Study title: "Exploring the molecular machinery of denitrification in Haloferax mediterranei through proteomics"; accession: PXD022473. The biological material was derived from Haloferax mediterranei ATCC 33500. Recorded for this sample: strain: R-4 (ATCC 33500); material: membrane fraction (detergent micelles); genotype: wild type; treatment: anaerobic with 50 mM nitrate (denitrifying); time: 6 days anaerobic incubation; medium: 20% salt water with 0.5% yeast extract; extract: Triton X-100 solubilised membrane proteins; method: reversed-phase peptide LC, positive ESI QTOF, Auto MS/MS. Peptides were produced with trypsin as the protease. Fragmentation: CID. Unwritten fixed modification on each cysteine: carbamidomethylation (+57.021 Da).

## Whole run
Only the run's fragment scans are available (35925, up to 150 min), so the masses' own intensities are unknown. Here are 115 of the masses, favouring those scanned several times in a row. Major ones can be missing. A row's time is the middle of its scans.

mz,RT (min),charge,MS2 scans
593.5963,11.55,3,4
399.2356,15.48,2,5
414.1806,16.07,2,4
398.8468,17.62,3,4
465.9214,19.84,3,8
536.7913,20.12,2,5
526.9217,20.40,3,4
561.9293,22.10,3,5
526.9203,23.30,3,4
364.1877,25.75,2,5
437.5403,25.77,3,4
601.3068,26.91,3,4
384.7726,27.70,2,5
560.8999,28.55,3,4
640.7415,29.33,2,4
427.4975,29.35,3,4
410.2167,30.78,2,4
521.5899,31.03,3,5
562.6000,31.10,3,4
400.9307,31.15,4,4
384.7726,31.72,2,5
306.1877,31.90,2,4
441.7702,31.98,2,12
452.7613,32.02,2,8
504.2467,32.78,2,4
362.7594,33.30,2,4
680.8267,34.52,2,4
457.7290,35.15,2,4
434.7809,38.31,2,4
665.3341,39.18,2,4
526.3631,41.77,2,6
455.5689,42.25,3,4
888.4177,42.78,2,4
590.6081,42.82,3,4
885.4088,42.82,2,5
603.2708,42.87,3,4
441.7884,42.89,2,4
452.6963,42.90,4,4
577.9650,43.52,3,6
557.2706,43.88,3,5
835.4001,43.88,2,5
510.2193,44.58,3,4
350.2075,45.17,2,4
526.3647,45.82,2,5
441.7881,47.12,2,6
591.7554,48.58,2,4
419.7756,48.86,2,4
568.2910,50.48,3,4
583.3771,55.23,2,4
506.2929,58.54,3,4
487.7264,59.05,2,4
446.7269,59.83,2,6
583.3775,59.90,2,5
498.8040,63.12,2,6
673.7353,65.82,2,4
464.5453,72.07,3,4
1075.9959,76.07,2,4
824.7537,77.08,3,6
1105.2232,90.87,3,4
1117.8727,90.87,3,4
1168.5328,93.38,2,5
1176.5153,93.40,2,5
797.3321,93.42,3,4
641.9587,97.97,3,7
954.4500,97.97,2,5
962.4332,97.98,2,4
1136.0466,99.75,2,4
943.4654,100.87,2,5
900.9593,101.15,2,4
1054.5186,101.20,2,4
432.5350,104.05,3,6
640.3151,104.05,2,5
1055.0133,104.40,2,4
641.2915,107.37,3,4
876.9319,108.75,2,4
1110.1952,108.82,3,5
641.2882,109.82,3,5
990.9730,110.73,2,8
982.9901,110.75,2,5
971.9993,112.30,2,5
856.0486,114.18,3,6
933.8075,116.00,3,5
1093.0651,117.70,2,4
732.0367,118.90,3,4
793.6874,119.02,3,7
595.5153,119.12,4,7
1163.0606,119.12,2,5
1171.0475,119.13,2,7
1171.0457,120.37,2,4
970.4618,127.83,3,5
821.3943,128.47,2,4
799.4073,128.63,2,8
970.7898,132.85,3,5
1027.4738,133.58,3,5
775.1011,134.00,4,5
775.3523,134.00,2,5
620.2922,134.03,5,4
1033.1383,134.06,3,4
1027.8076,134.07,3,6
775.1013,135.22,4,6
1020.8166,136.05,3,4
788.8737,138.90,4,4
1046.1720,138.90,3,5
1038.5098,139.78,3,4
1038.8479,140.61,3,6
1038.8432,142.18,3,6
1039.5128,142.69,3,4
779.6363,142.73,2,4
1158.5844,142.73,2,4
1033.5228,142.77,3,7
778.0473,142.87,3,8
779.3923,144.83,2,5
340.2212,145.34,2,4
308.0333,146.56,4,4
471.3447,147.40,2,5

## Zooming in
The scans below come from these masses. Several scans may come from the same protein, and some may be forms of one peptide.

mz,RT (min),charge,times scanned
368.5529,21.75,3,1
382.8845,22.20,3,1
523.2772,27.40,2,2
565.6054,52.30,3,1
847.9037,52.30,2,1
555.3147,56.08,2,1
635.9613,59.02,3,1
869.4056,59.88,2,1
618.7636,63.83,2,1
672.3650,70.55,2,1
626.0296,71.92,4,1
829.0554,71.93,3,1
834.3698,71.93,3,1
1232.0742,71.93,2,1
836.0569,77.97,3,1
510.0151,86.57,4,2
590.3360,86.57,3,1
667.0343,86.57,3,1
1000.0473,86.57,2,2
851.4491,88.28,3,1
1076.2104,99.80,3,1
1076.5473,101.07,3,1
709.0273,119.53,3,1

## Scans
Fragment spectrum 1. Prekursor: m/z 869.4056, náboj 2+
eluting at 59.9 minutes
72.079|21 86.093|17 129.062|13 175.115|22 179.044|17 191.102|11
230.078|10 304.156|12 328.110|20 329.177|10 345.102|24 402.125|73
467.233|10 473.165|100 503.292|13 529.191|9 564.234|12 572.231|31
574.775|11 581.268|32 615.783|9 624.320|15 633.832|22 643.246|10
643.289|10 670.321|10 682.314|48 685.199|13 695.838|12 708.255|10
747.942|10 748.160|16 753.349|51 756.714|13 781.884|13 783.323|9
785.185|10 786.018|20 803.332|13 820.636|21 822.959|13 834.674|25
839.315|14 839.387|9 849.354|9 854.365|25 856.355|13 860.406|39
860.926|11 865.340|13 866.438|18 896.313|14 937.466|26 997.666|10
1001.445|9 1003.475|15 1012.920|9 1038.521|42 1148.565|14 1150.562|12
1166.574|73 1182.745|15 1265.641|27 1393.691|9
Explained peaks: 72.08 imm V; 230.08 b2; 304.16 y2; 345.10 b3; 402.13 b4; 467.23 y3; 473.17 b5; 564.23 y4-17; 572.23 b6; 581.27 y4; 624.32 y11-18^2; 682.31 y5; 753.35 y6; 781.88 y15-17^2; 783.32 b8-18; 854.37 b9-18; 860.41 precursor-18^2; 866.44 y7; 937.47 y8; 1038.52 y9; 1148.57 y10-18; 1166.57 y10; 1265.64 y11; 1393.69 y13
Candidates, best first: {"(+43.01)-DADGAVQTALATNYER": 0.90}
From: ABC-type dipeptide/oligopeptide/nickel transport system, substrate binding protein (dppA, I3R7C1)

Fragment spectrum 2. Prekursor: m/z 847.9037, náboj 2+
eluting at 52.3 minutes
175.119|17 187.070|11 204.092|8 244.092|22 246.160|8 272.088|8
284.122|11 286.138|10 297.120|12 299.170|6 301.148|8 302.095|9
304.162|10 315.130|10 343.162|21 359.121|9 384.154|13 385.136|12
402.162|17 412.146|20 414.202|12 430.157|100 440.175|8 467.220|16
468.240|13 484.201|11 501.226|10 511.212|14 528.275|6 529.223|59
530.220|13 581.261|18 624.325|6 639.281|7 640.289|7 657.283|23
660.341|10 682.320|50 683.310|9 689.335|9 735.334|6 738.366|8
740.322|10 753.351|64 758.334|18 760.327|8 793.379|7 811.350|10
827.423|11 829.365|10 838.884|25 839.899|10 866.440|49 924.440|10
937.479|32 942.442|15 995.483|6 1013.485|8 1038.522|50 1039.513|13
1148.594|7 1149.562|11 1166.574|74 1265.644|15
Compared with scan 1, the neutral mass is about 43.00 Da lighter. The peaks in common include that scan's y4, y5, y6, y7, y8, y9, y10 and y11. Shifted by that mass: scan 1's b2 to 187.07, b3 to 302.10, b4 to 359.12, b5 to 430.16, b6 to 529.22.
Explained peaks: 175.12 y1; 187.07 b2; 244.09 internal ADG; 299.17 internal AVQ; 301.15 internal QTA; 302.10 b3; 304.16 y2; 315.13 internal ADGA; 343.16 internal DGAV; 359.12 b4; 402.16 a5; 412.15 b5-18; 430.16 b5; 467.22 y3; 501.23 a6; 511.21 b6-18; 529.22 b6; 581.26 y4; 624.33 y11-18^2; 639.28 b7-18; 657.28 b7; 660.34 y12-17^2; 682.32 y5; 735.33 y6-18; 740.32 b8-18; 753.35 y6; 758.33 b8; 811.35 b9-18; 829.37 b9; 838.88 precursor-18^2; 866.44 y7; 924.44 b10-18; 937.48 y8; 942.44 b10; 995.48 b11-18; 1013.49 b11; 1038.52 y9; 1149.56 y10-17; 1166.57 y10; 1265.64 y11
Candidates, best first: {"DADGAVQTALATNYER": 0.99}
From: ABC-type dipeptide/oligopeptide/nickel transport system, substrate binding protein (dppA, I3R7C1)

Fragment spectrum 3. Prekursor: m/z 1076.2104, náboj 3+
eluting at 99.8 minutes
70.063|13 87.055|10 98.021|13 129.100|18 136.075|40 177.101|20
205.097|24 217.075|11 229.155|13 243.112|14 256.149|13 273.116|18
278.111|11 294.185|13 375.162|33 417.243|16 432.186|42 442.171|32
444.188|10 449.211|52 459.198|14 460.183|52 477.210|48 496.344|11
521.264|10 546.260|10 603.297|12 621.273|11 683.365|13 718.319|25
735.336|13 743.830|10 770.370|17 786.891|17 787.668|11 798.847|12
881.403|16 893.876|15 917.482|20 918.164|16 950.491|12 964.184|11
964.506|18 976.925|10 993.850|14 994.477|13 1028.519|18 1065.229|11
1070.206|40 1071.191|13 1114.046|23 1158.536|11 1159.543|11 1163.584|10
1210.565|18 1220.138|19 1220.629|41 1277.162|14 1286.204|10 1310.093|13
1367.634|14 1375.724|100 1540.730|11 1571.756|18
Explained peaks: 70.06 imm P; 87.06 imm N; 177.10 a2; 205.10 b2; 273.12 internal NGT; 449.21 a5; 459.20 b5-18; 460.18 b5-17; 477.21 b5; 770.37 b8-18; 1028.52 y18^2; 1070.21 precursor-18^3; 1114.05 y20^2; 1163.58 y21^2; 1220.14 y22^2; 1375.72 y25^2; 1571.76 y14
Candidates, best first: {"GFNGTPTILVNGEQVKPTWDAIQTAVENAR": 0.60}
From: DsbA family protein (dsbG, I3R405), if the peptide is right

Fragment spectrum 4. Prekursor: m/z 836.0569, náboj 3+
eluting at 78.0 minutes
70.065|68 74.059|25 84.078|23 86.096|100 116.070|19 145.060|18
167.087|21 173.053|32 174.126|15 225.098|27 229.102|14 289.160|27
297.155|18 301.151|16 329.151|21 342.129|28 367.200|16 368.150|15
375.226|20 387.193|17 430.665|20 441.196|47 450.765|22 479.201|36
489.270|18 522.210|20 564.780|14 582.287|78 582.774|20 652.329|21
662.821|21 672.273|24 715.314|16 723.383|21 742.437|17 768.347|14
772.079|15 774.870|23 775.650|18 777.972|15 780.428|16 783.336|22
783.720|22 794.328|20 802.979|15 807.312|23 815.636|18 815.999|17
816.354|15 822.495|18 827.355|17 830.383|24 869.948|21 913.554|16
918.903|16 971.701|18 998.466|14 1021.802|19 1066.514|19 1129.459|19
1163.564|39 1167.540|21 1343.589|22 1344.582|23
Explained peaks: 70.07 imm P; 74.06 imm T; 86.10 imm L/I; 145.06 a1; 173.05 b1; 289.16 y2; 301.15 a3; 329.15 b3; 342.13 internal PED; 441.20 internal PEDV; 489.27 y4; 582.29 y10^2; 652.33 y5; 723.38 y6; 830.38 precursor-17^3; 918.90 b17-18^2; 1066.51 y9; 1129.46 b10; 1163.56 y10; 1167.54 y21^2; 1343.59 b12; 1344.58 b12+i
Candidates, best first: {"(+43.01)-EGVTFHNGDELTPEDVAYSINR": 0.40}
From: ABC-type dipeptide/oligopeptide/nickel transport system, substrate binding protein (dppA, I3R7C1), if the peptide is right

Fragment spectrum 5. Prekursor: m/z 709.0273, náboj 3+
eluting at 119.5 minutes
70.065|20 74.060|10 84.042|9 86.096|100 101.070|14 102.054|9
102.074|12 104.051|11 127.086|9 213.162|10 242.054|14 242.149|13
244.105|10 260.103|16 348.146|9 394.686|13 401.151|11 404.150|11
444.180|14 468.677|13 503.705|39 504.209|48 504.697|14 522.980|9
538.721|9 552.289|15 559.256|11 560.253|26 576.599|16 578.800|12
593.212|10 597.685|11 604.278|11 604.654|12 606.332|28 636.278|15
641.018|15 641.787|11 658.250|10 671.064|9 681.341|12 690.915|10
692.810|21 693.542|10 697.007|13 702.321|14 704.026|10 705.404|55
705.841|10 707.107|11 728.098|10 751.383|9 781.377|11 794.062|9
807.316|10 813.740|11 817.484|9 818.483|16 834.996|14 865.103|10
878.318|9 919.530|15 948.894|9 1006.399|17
Explained peaks: 74.06 imm T; 86.10 imm L/I; 101.07 imm Q; 102.05 imm E; 104.05 imm M; 503.71 b9^2; 504.21 b9^2+i; 560.25 b10^2; 606.33 y5; 658.25 b6-18; 702.32 b13-17^2; 705.40 y6; 807.32 b7; 818.48 y7; 919.53 y8; 1006.40 b9
Candidates, best first: {"RGEDMSMQALSTLVGNFLR": 0.90}
From: Proteasome subunit beta (psmB, I3R519)

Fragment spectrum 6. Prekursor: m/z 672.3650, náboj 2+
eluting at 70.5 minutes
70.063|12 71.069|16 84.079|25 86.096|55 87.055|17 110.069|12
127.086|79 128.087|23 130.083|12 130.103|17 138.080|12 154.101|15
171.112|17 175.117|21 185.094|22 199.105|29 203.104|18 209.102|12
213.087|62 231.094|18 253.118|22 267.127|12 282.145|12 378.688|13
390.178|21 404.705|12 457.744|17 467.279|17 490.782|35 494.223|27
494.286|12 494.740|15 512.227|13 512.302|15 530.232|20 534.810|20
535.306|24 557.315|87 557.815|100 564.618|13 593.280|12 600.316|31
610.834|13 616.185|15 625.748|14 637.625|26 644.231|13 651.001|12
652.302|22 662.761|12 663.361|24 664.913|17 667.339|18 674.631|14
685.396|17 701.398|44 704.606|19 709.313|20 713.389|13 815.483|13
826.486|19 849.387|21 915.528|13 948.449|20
Explained peaks: 70.06 imm P; 86.10 imm L/I; 110.07 imm H; 203.10 a2; 213.09 b2-18; 231.09 b2; 253.12 y2; 390.18 y3; 512.23 b5-18; 557.32 y10^2; 557.82 y10^2+i; 663.36 precursor-18^2; 701.40 y6; 915.53 y8
Candidates, best first: {"ETPTTIVVLHAY": 0.70}
From: ABC-type dipeptide/oligopeptide/nickel transport system, substrate binding protein (dppA, I3R7C1), if the peptide is right

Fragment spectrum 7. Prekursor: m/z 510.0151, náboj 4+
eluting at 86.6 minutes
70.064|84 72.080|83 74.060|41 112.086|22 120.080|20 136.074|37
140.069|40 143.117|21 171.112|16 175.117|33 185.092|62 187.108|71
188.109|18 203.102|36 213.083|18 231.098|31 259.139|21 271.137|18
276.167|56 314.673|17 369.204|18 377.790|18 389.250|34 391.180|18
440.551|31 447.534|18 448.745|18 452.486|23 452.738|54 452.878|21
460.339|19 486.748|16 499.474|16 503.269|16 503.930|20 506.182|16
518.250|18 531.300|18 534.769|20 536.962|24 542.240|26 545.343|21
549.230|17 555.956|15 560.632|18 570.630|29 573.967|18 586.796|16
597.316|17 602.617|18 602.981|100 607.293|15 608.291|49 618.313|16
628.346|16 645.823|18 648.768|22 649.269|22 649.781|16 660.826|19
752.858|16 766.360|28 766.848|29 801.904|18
Explained peaks: 70.06 imm P; 72.08 imm V; 74.06 imm T; 112.09 imm R-17; 136.07 imm Y; 175.12 y1; 203.10 a2; 231.10 b2; 259.14 y2-17; 276.17 y2; 389.25 y3; 503.27 y13^3; 536.96 y14^3; 542.24 y9^2; 545.34 y5; 570.63 y15^3; 602.98 y16^3; 766.36 b14-18^2
Candidates, best first: {"ETPTTIVVLHAYEGVLTR plus a calcium ion in place of two protons (+37.947 Da), site not determined": 0.90}
From: ABC-type dipeptide/oligopeptide/nickel transport system, substrate binding protein (dppA, I3R7C1)

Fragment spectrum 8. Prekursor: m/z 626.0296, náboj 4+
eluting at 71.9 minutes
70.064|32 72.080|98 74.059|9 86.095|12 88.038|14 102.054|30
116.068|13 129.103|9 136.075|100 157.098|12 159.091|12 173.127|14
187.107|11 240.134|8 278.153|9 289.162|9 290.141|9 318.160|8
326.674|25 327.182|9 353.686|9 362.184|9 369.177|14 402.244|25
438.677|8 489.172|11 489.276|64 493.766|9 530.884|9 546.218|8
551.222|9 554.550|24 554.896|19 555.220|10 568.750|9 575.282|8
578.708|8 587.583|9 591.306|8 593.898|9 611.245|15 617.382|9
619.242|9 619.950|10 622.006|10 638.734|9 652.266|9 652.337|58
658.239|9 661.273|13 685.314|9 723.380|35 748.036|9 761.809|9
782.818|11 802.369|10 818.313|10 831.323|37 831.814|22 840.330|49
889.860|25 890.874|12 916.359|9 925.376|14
Explained peaks: 70.06 imm P; 72.08 imm V; 74.06 imm T; 86.10 imm L/I; 88.04 imm D; 102.05 imm E; 129.10 internal GV-28; 136.08 imm Y; 157.10 internal GV; 289.16 y2; 318.16 y5-17^2; 326.67 y5^2; 353.69 y6-17^2; 402.24 y3; 489.17 b9-18^2; 489.28 y4; 619.24 b11^2; 652.34 y5; 723.38 y6; 782.82 b14^2; 802.37 y14-18^2; 831.32 b15-18^2; 831.81 b15-17^2; 840.33 b15^2; 889.86 b16^2; 916.36 b17-18^2; 925.38 b17^2
Candidates, best first: {"EGVTFHNGDELTPEDVAYSINR, carrying a calcium ion in place of two protons (+37.947 Da) at an undetermined site": 0.40}
From: ABC-type dipeptide/oligopeptide/nickel transport system, substrate binding protein (dppA, I3R7C1), if the peptide is right

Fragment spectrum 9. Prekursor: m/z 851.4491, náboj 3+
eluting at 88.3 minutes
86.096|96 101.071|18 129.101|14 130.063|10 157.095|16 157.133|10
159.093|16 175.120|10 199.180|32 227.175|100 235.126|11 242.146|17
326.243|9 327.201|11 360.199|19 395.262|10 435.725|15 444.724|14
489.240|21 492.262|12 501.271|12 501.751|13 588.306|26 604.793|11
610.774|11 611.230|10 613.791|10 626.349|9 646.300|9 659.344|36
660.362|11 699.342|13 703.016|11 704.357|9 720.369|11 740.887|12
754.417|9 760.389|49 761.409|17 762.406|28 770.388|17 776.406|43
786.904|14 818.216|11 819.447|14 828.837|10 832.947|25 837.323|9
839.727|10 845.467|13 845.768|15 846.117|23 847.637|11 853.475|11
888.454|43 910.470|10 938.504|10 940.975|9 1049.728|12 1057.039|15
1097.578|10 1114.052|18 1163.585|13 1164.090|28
Explained peaks: 86.10 imm L/I; 101.07 imm Q; 159.09 imm W; 175.12 y1; 199.18 a2; 227.18 b2; 326.24 b3; 327.20 internal LVN; 360.20 y3; 435.73 y8-18^2; 444.72 y8^2; 489.24 y4; 492.26 y9-18^2; 501.27 y9^2; 588.31 y5; 626.35 b6; 659.34 y6; 740.89 b13^2; 754.42 b7; 760.39 y7; 776.41 b14^2; 832.95 b15^2; 845.77 precursor-17^3; 853.48 b8; 888.45 y8; 938.50 b17-18^2; 1057.04 y19^2; 1114.05 y20^2; 1163.59 y21^2; 1164.09 y21^2+i
Candidates, best first: {"ILVNGEQVKPTWDAIQTAVENAR": 0.90}
From: DsbA family protein (dsbG, I3R405)

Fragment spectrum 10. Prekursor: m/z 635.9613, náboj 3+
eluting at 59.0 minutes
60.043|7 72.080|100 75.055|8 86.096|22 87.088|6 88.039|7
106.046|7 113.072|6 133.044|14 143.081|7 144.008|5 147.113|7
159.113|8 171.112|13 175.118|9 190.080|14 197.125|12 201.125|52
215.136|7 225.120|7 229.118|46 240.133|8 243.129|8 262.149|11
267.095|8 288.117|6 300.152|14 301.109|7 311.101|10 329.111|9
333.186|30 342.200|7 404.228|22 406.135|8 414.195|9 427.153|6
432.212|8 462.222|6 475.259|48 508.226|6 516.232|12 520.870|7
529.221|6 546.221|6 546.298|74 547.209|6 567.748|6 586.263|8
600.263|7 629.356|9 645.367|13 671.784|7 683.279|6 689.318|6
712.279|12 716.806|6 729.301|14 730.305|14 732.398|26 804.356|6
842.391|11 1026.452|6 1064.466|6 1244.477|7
Explained peaks: 72.08 imm V; 86.10 imm L/I; 88.04 a1; 143.08 internal AA; 171.11 internal VA; 175.12 y1; 201.13 a2; 229.12 b2; 262.15 y2; 300.15 b3; 333.19 y3; 404.23 y4; 414.20 b4; 475.26 y5; 529.22 b5; 546.30 y6; 600.26 b6; 645.37 y7; 689.32 y14^2; 712.28 b7-17; 729.30 b7; 732.40 y8; 842.39 b8; 1064.47 y11; 1244.48 b12-17
Candidates, best first: {"DLANDAELDGCSVAAAASR": 0.99}
From: DsbA family protein (dsbG, I3R405)

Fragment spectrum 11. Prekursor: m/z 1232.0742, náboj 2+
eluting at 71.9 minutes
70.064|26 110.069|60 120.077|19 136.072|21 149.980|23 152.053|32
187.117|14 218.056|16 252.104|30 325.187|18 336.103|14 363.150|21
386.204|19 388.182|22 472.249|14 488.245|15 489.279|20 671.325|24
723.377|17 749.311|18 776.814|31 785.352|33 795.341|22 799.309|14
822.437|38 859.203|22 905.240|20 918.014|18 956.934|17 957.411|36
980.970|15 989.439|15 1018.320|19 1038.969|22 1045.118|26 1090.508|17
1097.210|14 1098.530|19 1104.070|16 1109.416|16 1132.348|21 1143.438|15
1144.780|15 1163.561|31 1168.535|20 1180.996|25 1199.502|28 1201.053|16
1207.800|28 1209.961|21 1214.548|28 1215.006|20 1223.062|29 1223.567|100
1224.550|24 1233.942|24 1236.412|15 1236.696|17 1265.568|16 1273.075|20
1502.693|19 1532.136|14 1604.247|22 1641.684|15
Explained peaks: 70.06 imm P; 110.07 imm H; 136.07 imm Y; 472.25 y4-17; 489.28 y4; 671.33 b6; 723.38 y6; 785.35 b7; 822.44 y7; 956.93 y17-17^2; 957.41 b9; 1038.97 y18^2; 1163.56 y10; 1199.50 b11; 1223.06 precursor-18^2; 1223.57 precursor-17^2; 1641.68 b15
Candidates, best first: {"EGVTFHNGDELTPEDVAYSINR": 0.90}
From: ABC-type dipeptide/oligopeptide/nickel transport system, substrate binding protein (dppA, I3R7C1)

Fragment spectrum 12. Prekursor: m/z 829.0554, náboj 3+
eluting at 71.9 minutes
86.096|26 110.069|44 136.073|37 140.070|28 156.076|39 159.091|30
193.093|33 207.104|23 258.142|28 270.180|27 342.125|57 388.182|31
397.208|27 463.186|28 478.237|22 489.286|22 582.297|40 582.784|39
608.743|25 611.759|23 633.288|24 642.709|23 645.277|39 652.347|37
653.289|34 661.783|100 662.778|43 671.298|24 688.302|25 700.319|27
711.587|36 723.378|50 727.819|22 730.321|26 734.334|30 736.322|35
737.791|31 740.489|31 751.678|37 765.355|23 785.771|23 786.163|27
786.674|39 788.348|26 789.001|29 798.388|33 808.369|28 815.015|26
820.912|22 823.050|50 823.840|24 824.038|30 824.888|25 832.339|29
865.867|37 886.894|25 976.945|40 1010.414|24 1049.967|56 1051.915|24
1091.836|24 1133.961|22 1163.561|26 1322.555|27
Explained peaks: 86.10 imm L/I; 110.07 imm H; 136.07 imm Y; 258.14 a3; 342.13 internal PED; 489.29 y4; 582.30 y10^2; 652.35 y5; 661.78 b12^2; 723.38 y6; 823.05 precursor-18^3; 823.84 b15-17^2; 832.34 b15^2; 1049.97 y18^2; 1163.56 y10; 1322.56 b12
Candidates, best first: {"EGVTFHNGDELTPEDVAYSINR with a sodium ion in place of a proton (+21.982 Da); the site is not settled": 0.40}
From: ABC-type dipeptide/oligopeptide/nickel transport system, substrate binding protein (dppA, I3R7C1), if the peptide is right

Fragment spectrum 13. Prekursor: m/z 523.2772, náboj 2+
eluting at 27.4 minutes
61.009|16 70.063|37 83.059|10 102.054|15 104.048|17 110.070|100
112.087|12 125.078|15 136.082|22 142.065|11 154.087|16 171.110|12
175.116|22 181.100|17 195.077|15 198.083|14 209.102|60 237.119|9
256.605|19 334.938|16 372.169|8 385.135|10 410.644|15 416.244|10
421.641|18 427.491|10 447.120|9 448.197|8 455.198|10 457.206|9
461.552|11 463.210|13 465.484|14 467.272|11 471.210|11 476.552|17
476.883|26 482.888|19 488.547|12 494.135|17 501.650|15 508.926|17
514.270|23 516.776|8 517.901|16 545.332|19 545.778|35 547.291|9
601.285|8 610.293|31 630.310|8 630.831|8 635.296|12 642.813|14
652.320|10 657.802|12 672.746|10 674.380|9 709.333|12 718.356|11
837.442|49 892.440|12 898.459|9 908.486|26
Explained peaks: 102.05 imm E; 110.07 imm H; 112.09 imm R-17; 175.12 y1; 209.10 b2; 372.17 b3; 514.27 precursor-18^2; 545.33 y5; 674.38 y6; 837.44 y7; 908.49 y8
Candidates, best first: {"HAYEGVLTR": 0.99}
From: ABC-type dipeptide/oligopeptide/nickel transport system, substrate binding protein (dppA, I3R7C1)

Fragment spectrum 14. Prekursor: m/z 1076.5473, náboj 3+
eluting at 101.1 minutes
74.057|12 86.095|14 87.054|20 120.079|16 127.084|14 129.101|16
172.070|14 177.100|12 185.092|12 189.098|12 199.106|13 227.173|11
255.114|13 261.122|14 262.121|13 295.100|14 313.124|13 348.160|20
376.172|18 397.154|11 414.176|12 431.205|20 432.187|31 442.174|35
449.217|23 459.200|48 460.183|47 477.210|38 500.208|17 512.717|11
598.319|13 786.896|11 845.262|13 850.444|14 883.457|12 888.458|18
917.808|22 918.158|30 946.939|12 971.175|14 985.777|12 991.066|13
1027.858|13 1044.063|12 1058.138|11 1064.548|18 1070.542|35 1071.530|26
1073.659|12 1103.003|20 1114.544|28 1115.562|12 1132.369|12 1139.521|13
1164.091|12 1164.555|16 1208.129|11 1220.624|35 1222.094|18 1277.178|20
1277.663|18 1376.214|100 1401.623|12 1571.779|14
Explained peaks: 86.10 imm L/I; 87.05 imm N; 120.08 imm F; 177.10 a2; 449.22 a5; 459.20 b5-18; 460.18 b5-17; 477.21 b5; 850.44 y15^2; 883.46 b9-18; 888.46 y8; 1070.54 precursor-18^3; 1114.54 y20^2; 1115.56 b11; 1164.09 y21^2; 1220.62 y22^2; 1277.18 y23^2; 1376.21 y25^2; 1571.78 y14
Candidates, best first: {"GFNGTPTILVN(+0.98)GEQVKPTWDAIQTAVENAR": 0.85}
From: DsbA family protein (dsbG, I3R405)

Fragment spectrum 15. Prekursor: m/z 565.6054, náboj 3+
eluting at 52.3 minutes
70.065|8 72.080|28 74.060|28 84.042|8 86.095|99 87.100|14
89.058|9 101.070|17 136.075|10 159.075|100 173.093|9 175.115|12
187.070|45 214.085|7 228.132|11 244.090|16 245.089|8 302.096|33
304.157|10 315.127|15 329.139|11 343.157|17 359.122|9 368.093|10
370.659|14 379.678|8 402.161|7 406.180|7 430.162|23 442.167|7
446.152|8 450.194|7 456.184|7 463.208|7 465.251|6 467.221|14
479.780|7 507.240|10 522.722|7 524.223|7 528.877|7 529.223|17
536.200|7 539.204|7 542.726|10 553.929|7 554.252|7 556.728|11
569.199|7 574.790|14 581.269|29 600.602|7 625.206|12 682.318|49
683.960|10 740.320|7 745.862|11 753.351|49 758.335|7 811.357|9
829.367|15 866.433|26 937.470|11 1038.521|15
Same neutral mass as scan 2, in a different charge state and at about the same time. The peaks in common include that scan's y2, y3, y4, y5, y6, y7, y8 and y9.
Explained peaks: 72.08 imm V; 74.06 imm T; 86.10 imm L/I; 87.10 imm L/I+i; 101.07 imm Q; 136.08 imm Y; 159.08 a2; 173.09 internal TA; 187.07 b2; 228.13 internal VQ; 302.10 b3; 304.16 y2; 315.13 internal ADGA; 359.12 b4; 402.16 a5; 430.16 b5; 450.19 y3-17; 467.22 y3; 529.22 b6; 574.79 y10-18^2; 581.27 y4; 682.32 y5; 740.32 b8-18; 745.86 y14-18^2; 753.35 y6; 758.34 b8; 811.36 b9-18; 829.37 b9; 866.43 y7; 937.47 y8; 1038.52 y9
Candidates, best first: {"DADGAVQTALATNYER": 0.99}
From: ABC-type dipeptide/oligopeptide/nickel transport system, substrate binding protein (dppA, I3R7C1)

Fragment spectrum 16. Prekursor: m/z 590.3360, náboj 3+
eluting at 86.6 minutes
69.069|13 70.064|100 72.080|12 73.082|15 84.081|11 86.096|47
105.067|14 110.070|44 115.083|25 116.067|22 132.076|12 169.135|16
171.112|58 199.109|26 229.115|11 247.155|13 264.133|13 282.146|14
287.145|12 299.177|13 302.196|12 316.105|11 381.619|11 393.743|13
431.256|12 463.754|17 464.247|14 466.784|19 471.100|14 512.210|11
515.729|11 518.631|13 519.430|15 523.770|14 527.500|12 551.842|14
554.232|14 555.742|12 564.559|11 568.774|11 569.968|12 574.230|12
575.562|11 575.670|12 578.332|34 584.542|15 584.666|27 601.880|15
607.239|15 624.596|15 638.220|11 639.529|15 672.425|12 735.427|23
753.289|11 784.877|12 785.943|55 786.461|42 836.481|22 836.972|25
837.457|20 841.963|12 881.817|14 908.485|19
Explained peaks: none
Candidates, best first: none found

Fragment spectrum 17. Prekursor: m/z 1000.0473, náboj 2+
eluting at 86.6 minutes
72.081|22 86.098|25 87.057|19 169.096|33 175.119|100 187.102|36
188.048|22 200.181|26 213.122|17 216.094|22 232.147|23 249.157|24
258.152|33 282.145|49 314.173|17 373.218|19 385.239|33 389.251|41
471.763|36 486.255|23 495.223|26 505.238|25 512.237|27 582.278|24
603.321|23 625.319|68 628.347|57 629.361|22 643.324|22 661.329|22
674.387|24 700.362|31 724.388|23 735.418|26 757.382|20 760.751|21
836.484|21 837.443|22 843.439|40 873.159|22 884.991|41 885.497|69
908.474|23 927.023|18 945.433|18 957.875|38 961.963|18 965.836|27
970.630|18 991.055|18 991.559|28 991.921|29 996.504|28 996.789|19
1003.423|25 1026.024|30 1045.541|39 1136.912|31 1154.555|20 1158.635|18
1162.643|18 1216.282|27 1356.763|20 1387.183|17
Against scan 13, the neutral mass is about 953.54 Da heavier. Shared peaks include scan 13's y1, y6, y7 and y8. Moved by the same mass: scan 13's b2 to 1162.64 (b11 here).
Explained peaks: 72.08 imm V; 86.10 imm L/I; 175.12 y1; 258.15 y2-18; 389.25 y3; 512.24 b5-18; 625.32 b6-18; 629.36 y11^2; 643.32 b6; 674.39 y6; 724.39 b7-18; 735.42 y13^2; 836.48 y15^2; 837.44 y7; 884.99 y16^2; 885.50 y16^2+i; 908.47 y8; 927.02 y17-17^2; 991.06 precursor-18^2; 991.56 precursor-18^2+i; 1045.54 y9; 1158.64 y10; 1162.64 b11; 1356.76 y12
Candidates, best first: {"ETPTTIVVLHAYEGVLTR": 0.99}
From: ABC-type dipeptide/oligopeptide/nickel transport system, substrate binding protein (dppA, I3R7C1)

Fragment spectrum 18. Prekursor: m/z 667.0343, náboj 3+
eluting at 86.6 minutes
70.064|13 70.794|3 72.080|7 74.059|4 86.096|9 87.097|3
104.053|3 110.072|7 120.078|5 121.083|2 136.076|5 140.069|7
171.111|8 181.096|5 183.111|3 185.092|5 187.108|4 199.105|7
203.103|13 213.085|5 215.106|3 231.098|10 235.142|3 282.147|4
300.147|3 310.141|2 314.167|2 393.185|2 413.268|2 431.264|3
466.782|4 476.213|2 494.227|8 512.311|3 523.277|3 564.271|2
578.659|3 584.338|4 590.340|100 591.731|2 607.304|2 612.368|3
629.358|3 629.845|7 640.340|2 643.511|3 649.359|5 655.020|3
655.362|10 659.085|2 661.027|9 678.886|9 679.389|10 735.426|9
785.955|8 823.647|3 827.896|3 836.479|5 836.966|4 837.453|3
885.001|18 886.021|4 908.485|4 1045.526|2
The same neutral mass as scan 17, at another charge and at about the same time. The peaks in common include that scan's y7, y8, y11^2, y13^2, y15^2 and y16^2.
Explained peaks: 70.06 imm P; 72.08 imm V; 74.06 imm T; 86.10 imm L/I; 110.07 imm H; 136.08 imm Y; 203.10 a2; 213.09 b2-18; 231.10 b2; 310.14 b3-18; 512.31 internal PTTIV; 523.28 y9^2; 590.34 y16^3; 629.36 y11^2; 661.03 precursor-18^3; 678.89 y12^2; 679.39 y12^2+i; 735.43 y13^2; 785.96 y14^2; 836.48 y15^2; 837.45 y7; 885.00 y16^2; 908.49 y8
Candidates, best first: {"ETPTTIVVLHAYEGVLTR": 0.99}
From: ABC-type dipeptide/oligopeptide/nickel transport system, substrate binding protein (dppA, I3R7C1)

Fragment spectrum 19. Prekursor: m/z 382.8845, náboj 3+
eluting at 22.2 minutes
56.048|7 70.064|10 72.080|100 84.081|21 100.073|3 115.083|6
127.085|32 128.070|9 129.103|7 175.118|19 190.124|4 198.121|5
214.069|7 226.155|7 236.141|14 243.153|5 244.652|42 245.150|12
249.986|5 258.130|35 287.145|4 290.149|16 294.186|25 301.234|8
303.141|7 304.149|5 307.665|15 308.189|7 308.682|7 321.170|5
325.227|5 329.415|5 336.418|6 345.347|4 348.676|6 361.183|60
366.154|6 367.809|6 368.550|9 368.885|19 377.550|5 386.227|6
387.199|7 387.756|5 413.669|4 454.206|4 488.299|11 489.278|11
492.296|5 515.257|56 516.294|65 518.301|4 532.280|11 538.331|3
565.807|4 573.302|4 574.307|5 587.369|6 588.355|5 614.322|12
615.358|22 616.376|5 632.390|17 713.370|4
Explained peaks: 70.06 imm P; 72.08 imm V; 175.12 y1; 258.13 y4-17^2; 290.15 y2; 303.14 b2-17; 307.67 y5-17^2; 308.19 b5^2; 361.18 y3; 488.30 a4; 492.30 y8^2; 515.26 y4-17; 516.29 b4; 532.28 y4; 587.37 a5; 614.32 y5-17; 615.36 b5
Candidates, best first: {"YRPVVK(+43.01)ADR": 0.90}
From: DsbA family protein (dsbG, I3R405)

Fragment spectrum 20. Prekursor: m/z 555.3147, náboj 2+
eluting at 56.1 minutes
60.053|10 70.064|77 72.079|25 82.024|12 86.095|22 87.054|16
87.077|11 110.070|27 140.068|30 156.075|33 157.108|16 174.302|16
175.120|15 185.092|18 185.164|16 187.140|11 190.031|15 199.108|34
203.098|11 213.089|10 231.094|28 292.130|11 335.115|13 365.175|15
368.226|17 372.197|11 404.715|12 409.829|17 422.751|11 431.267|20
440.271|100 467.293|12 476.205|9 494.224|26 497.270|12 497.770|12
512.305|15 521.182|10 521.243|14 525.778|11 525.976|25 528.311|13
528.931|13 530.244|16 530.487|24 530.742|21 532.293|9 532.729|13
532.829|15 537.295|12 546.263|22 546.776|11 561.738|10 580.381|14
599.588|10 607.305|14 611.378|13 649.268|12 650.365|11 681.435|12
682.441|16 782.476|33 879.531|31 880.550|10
Explained peaks: 70.06 imm P; 72.08 imm V; 86.10 imm L/I; 110.07 imm H; 156.08 y1; 199.11 internal TP; 213.09 b2-18; 231.09 b2; 368.23 y3; 431.27 y8-18^2; 440.27 y8^2; 467.29 y4; 512.31 internal PTTIV; 530.24 b5; 580.38 y5; 611.38 internal PTTIVV; 681.44 y6; 782.48 y7; 879.53 y8
Candidates, best first: {"ETPTTIVVLH": 0.99}
From: ABC-type dipeptide/oligopeptide/nickel transport system, substrate binding protein (dppA, I3R7C1)

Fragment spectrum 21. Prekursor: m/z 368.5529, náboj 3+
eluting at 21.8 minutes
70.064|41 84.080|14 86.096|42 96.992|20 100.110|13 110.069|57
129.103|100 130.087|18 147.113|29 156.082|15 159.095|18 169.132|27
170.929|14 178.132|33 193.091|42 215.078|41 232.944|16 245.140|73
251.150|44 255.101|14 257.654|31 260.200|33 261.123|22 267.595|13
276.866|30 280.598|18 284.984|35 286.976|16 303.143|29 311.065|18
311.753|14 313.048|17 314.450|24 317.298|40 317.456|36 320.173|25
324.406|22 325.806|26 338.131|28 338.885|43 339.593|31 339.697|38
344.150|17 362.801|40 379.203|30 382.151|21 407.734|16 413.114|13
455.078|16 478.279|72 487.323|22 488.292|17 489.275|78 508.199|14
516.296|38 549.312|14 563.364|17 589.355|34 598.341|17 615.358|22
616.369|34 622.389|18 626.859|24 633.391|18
Compared with scan 19, this peptide measures about 42.99 Da lighter. The peaks in common include scan 19's b4 and b5. Moved by the same mass: that scan's y4 to 489.28.
Explained peaks: 70.06 imm P; 84.08 imm K-17; 245.14 y4^2; 303.14 b2-17; 320.17 b2; 344.15 y3-17; 488.29 a4; 489.28 y4; 516.30 b4; 598.34 b5-17; 615.36 b5
Candidates, best first: {"YRPVVKADR": 0.75}
From: DsbA family protein (dsbG, I3R405), if the peptide is right

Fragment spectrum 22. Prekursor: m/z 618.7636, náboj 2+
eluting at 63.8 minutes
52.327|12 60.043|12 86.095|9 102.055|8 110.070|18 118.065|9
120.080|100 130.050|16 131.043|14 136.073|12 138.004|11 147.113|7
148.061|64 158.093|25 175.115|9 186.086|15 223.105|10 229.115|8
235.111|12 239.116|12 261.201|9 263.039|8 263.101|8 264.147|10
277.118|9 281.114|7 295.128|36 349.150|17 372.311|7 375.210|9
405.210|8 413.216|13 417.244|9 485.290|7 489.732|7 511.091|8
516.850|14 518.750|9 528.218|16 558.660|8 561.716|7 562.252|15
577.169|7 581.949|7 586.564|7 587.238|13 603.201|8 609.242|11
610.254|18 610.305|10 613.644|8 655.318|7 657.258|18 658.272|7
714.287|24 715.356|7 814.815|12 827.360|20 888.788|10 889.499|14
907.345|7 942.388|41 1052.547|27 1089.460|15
Explained peaks: 86.10 imm L/I; 102.06 imm E; 110.07 imm H; 120.08 imm F; 130.05 y1-18; 148.06 y1; 229.12 internal LD; 239.12 a2; 263.10 internal DF; 277.12 y2-18; 295.13 y2; 528.22 b4; 562.25 y5-18; 610.25 precursor-17^2; 657.26 b5; 714.29 b6; 827.36 b7; 942.39 b8; 1089.46 b9
Candidates, best first: {"HENFEGLDFE": 0.99}
From: Proteasome subunit beta (psmB, I3R519)

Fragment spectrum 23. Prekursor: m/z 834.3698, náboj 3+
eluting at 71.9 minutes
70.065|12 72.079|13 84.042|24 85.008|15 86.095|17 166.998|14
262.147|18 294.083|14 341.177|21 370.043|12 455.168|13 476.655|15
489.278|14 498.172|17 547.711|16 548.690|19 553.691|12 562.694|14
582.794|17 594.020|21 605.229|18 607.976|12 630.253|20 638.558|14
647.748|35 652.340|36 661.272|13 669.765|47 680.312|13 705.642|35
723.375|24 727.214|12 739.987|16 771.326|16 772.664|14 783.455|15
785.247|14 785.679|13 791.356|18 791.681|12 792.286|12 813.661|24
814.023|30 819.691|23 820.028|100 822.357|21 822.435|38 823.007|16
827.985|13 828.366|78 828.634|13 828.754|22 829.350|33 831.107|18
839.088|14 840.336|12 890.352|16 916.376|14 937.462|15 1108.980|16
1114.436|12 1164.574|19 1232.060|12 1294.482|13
Explained peaks: 70.07 imm P; 72.08 imm V; 86.10 imm L/I; 489.28 y4; 498.17 b9^2; 553.69 b10-18^2; 562.69 b10^2; 652.34 y5; 669.77 b12^2; 723.38 y6; 822.44 y7; 828.37 precursor-18^3; 840.34 b15^2; 916.38 b17-18^2; 937.46 y8
Candidates, best first: {"EGVTFHNGDELTPEDVAYSINR and a calcium ion in place of two protons (+37.947 Da), position not fixed by the fragments": 0.40}
From: ABC-type dipeptide/oligopeptide/nickel transport system, substrate binding protein (dppA, I3R7C1), if the peptide is right

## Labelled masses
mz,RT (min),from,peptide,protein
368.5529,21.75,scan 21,YRPVVKADR (uncertain),"dsbG, if the peptide is right"
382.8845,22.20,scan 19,YRPVVK(+43.01)ADR,dsbG
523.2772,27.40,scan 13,HAYEGVLTR,dppA
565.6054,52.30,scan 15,DADGAVQTALATNYER,dppA
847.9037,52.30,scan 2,DADGAVQTALATNYER,dppA
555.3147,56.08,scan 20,ETPTTIVVLH,dppA
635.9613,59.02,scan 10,DLANDAELDGCSVAAAASR,dsbG
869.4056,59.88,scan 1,(+43.01)-DADGAVQTALATNYER,dppA
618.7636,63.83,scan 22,HENFEGLDFE,psmB
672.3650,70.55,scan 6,ETPTTIVVLHAY (uncertain),"dppA, if the peptide is right"
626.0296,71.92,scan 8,EGVTFHNGDELTPEDVAYSINR with a calcium ion in place of two protons (+37.947 Da); the site is not settled (only a guess),"dppA, if the peptide is right"
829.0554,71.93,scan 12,EGVTFHNGDELTPEDVAYSINR with a sodium ion in place of a proton (+21.982 Da) (unlocalised) (only a guess),"dppA, if the peptide is right"
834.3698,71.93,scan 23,EGVTFHNGDELTPEDVAYSINR + a calcium ion in place of two protons (+37.947 Da) (site open) (only a guess),"dppA, if the peptide is right"
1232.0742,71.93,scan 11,EGVTFHNGDELTPEDVAYSINR,dppA
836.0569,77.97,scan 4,(+43.01)-EGVTFHNGDELTPEDVAYSINR (only a guess),"dppA, if the peptide is right"
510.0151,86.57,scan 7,"ETPTTIVVLHAYEGVLTR and a calcium ion in place of two protons (+37.947 Da), position not fixed by the fragments",dppA
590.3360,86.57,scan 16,unlabelled,-
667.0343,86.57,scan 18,ETPTTIVVLHAYEGVLTR,dppA
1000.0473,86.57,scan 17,ETPTTIVVLHAYEGVLTR,dppA
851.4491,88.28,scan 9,ILVNGEQVKPTWDAIQTAVENAR,dsbG
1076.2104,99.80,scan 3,GFNGTPTILVNGEQVKPTWDAIQTAVENAR (uncertain),"dsbG, if the peptide is right"
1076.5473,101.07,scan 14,GFNGTPTILVN(+0.98)GEQVKPTWDAIQTAVENAR,dsbG
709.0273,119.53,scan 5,RGEDMSMQALSTLVGNFLR,psmB

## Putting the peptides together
- Scans 1, 2, 7, 11, 13, 15, 17, 18 and 20: 5 peptides of ABC-type dipeptide/oligopeptide/nickel transport system, substrate binding protein (dppA, I3R7C1). These scans cover residues 82-115 and 128-149 of its 541 residues. Scans 4, 6, 8, 12 and 23 may belong here too.
- Scans 5 and 22: 2 peptides of Proteasome subunit beta (psmB, I3R519). These scans cover residues 119-137 and 236-245 of its 245 residues.
- Scans 9, 10, 14 and 19: 4 peptides of DsbA family protein (dsbG, I3R405). These scans cover residues 173-191, 194-202 and 210-239 of its 239 residues. Scans 3 and 21 may belong here too.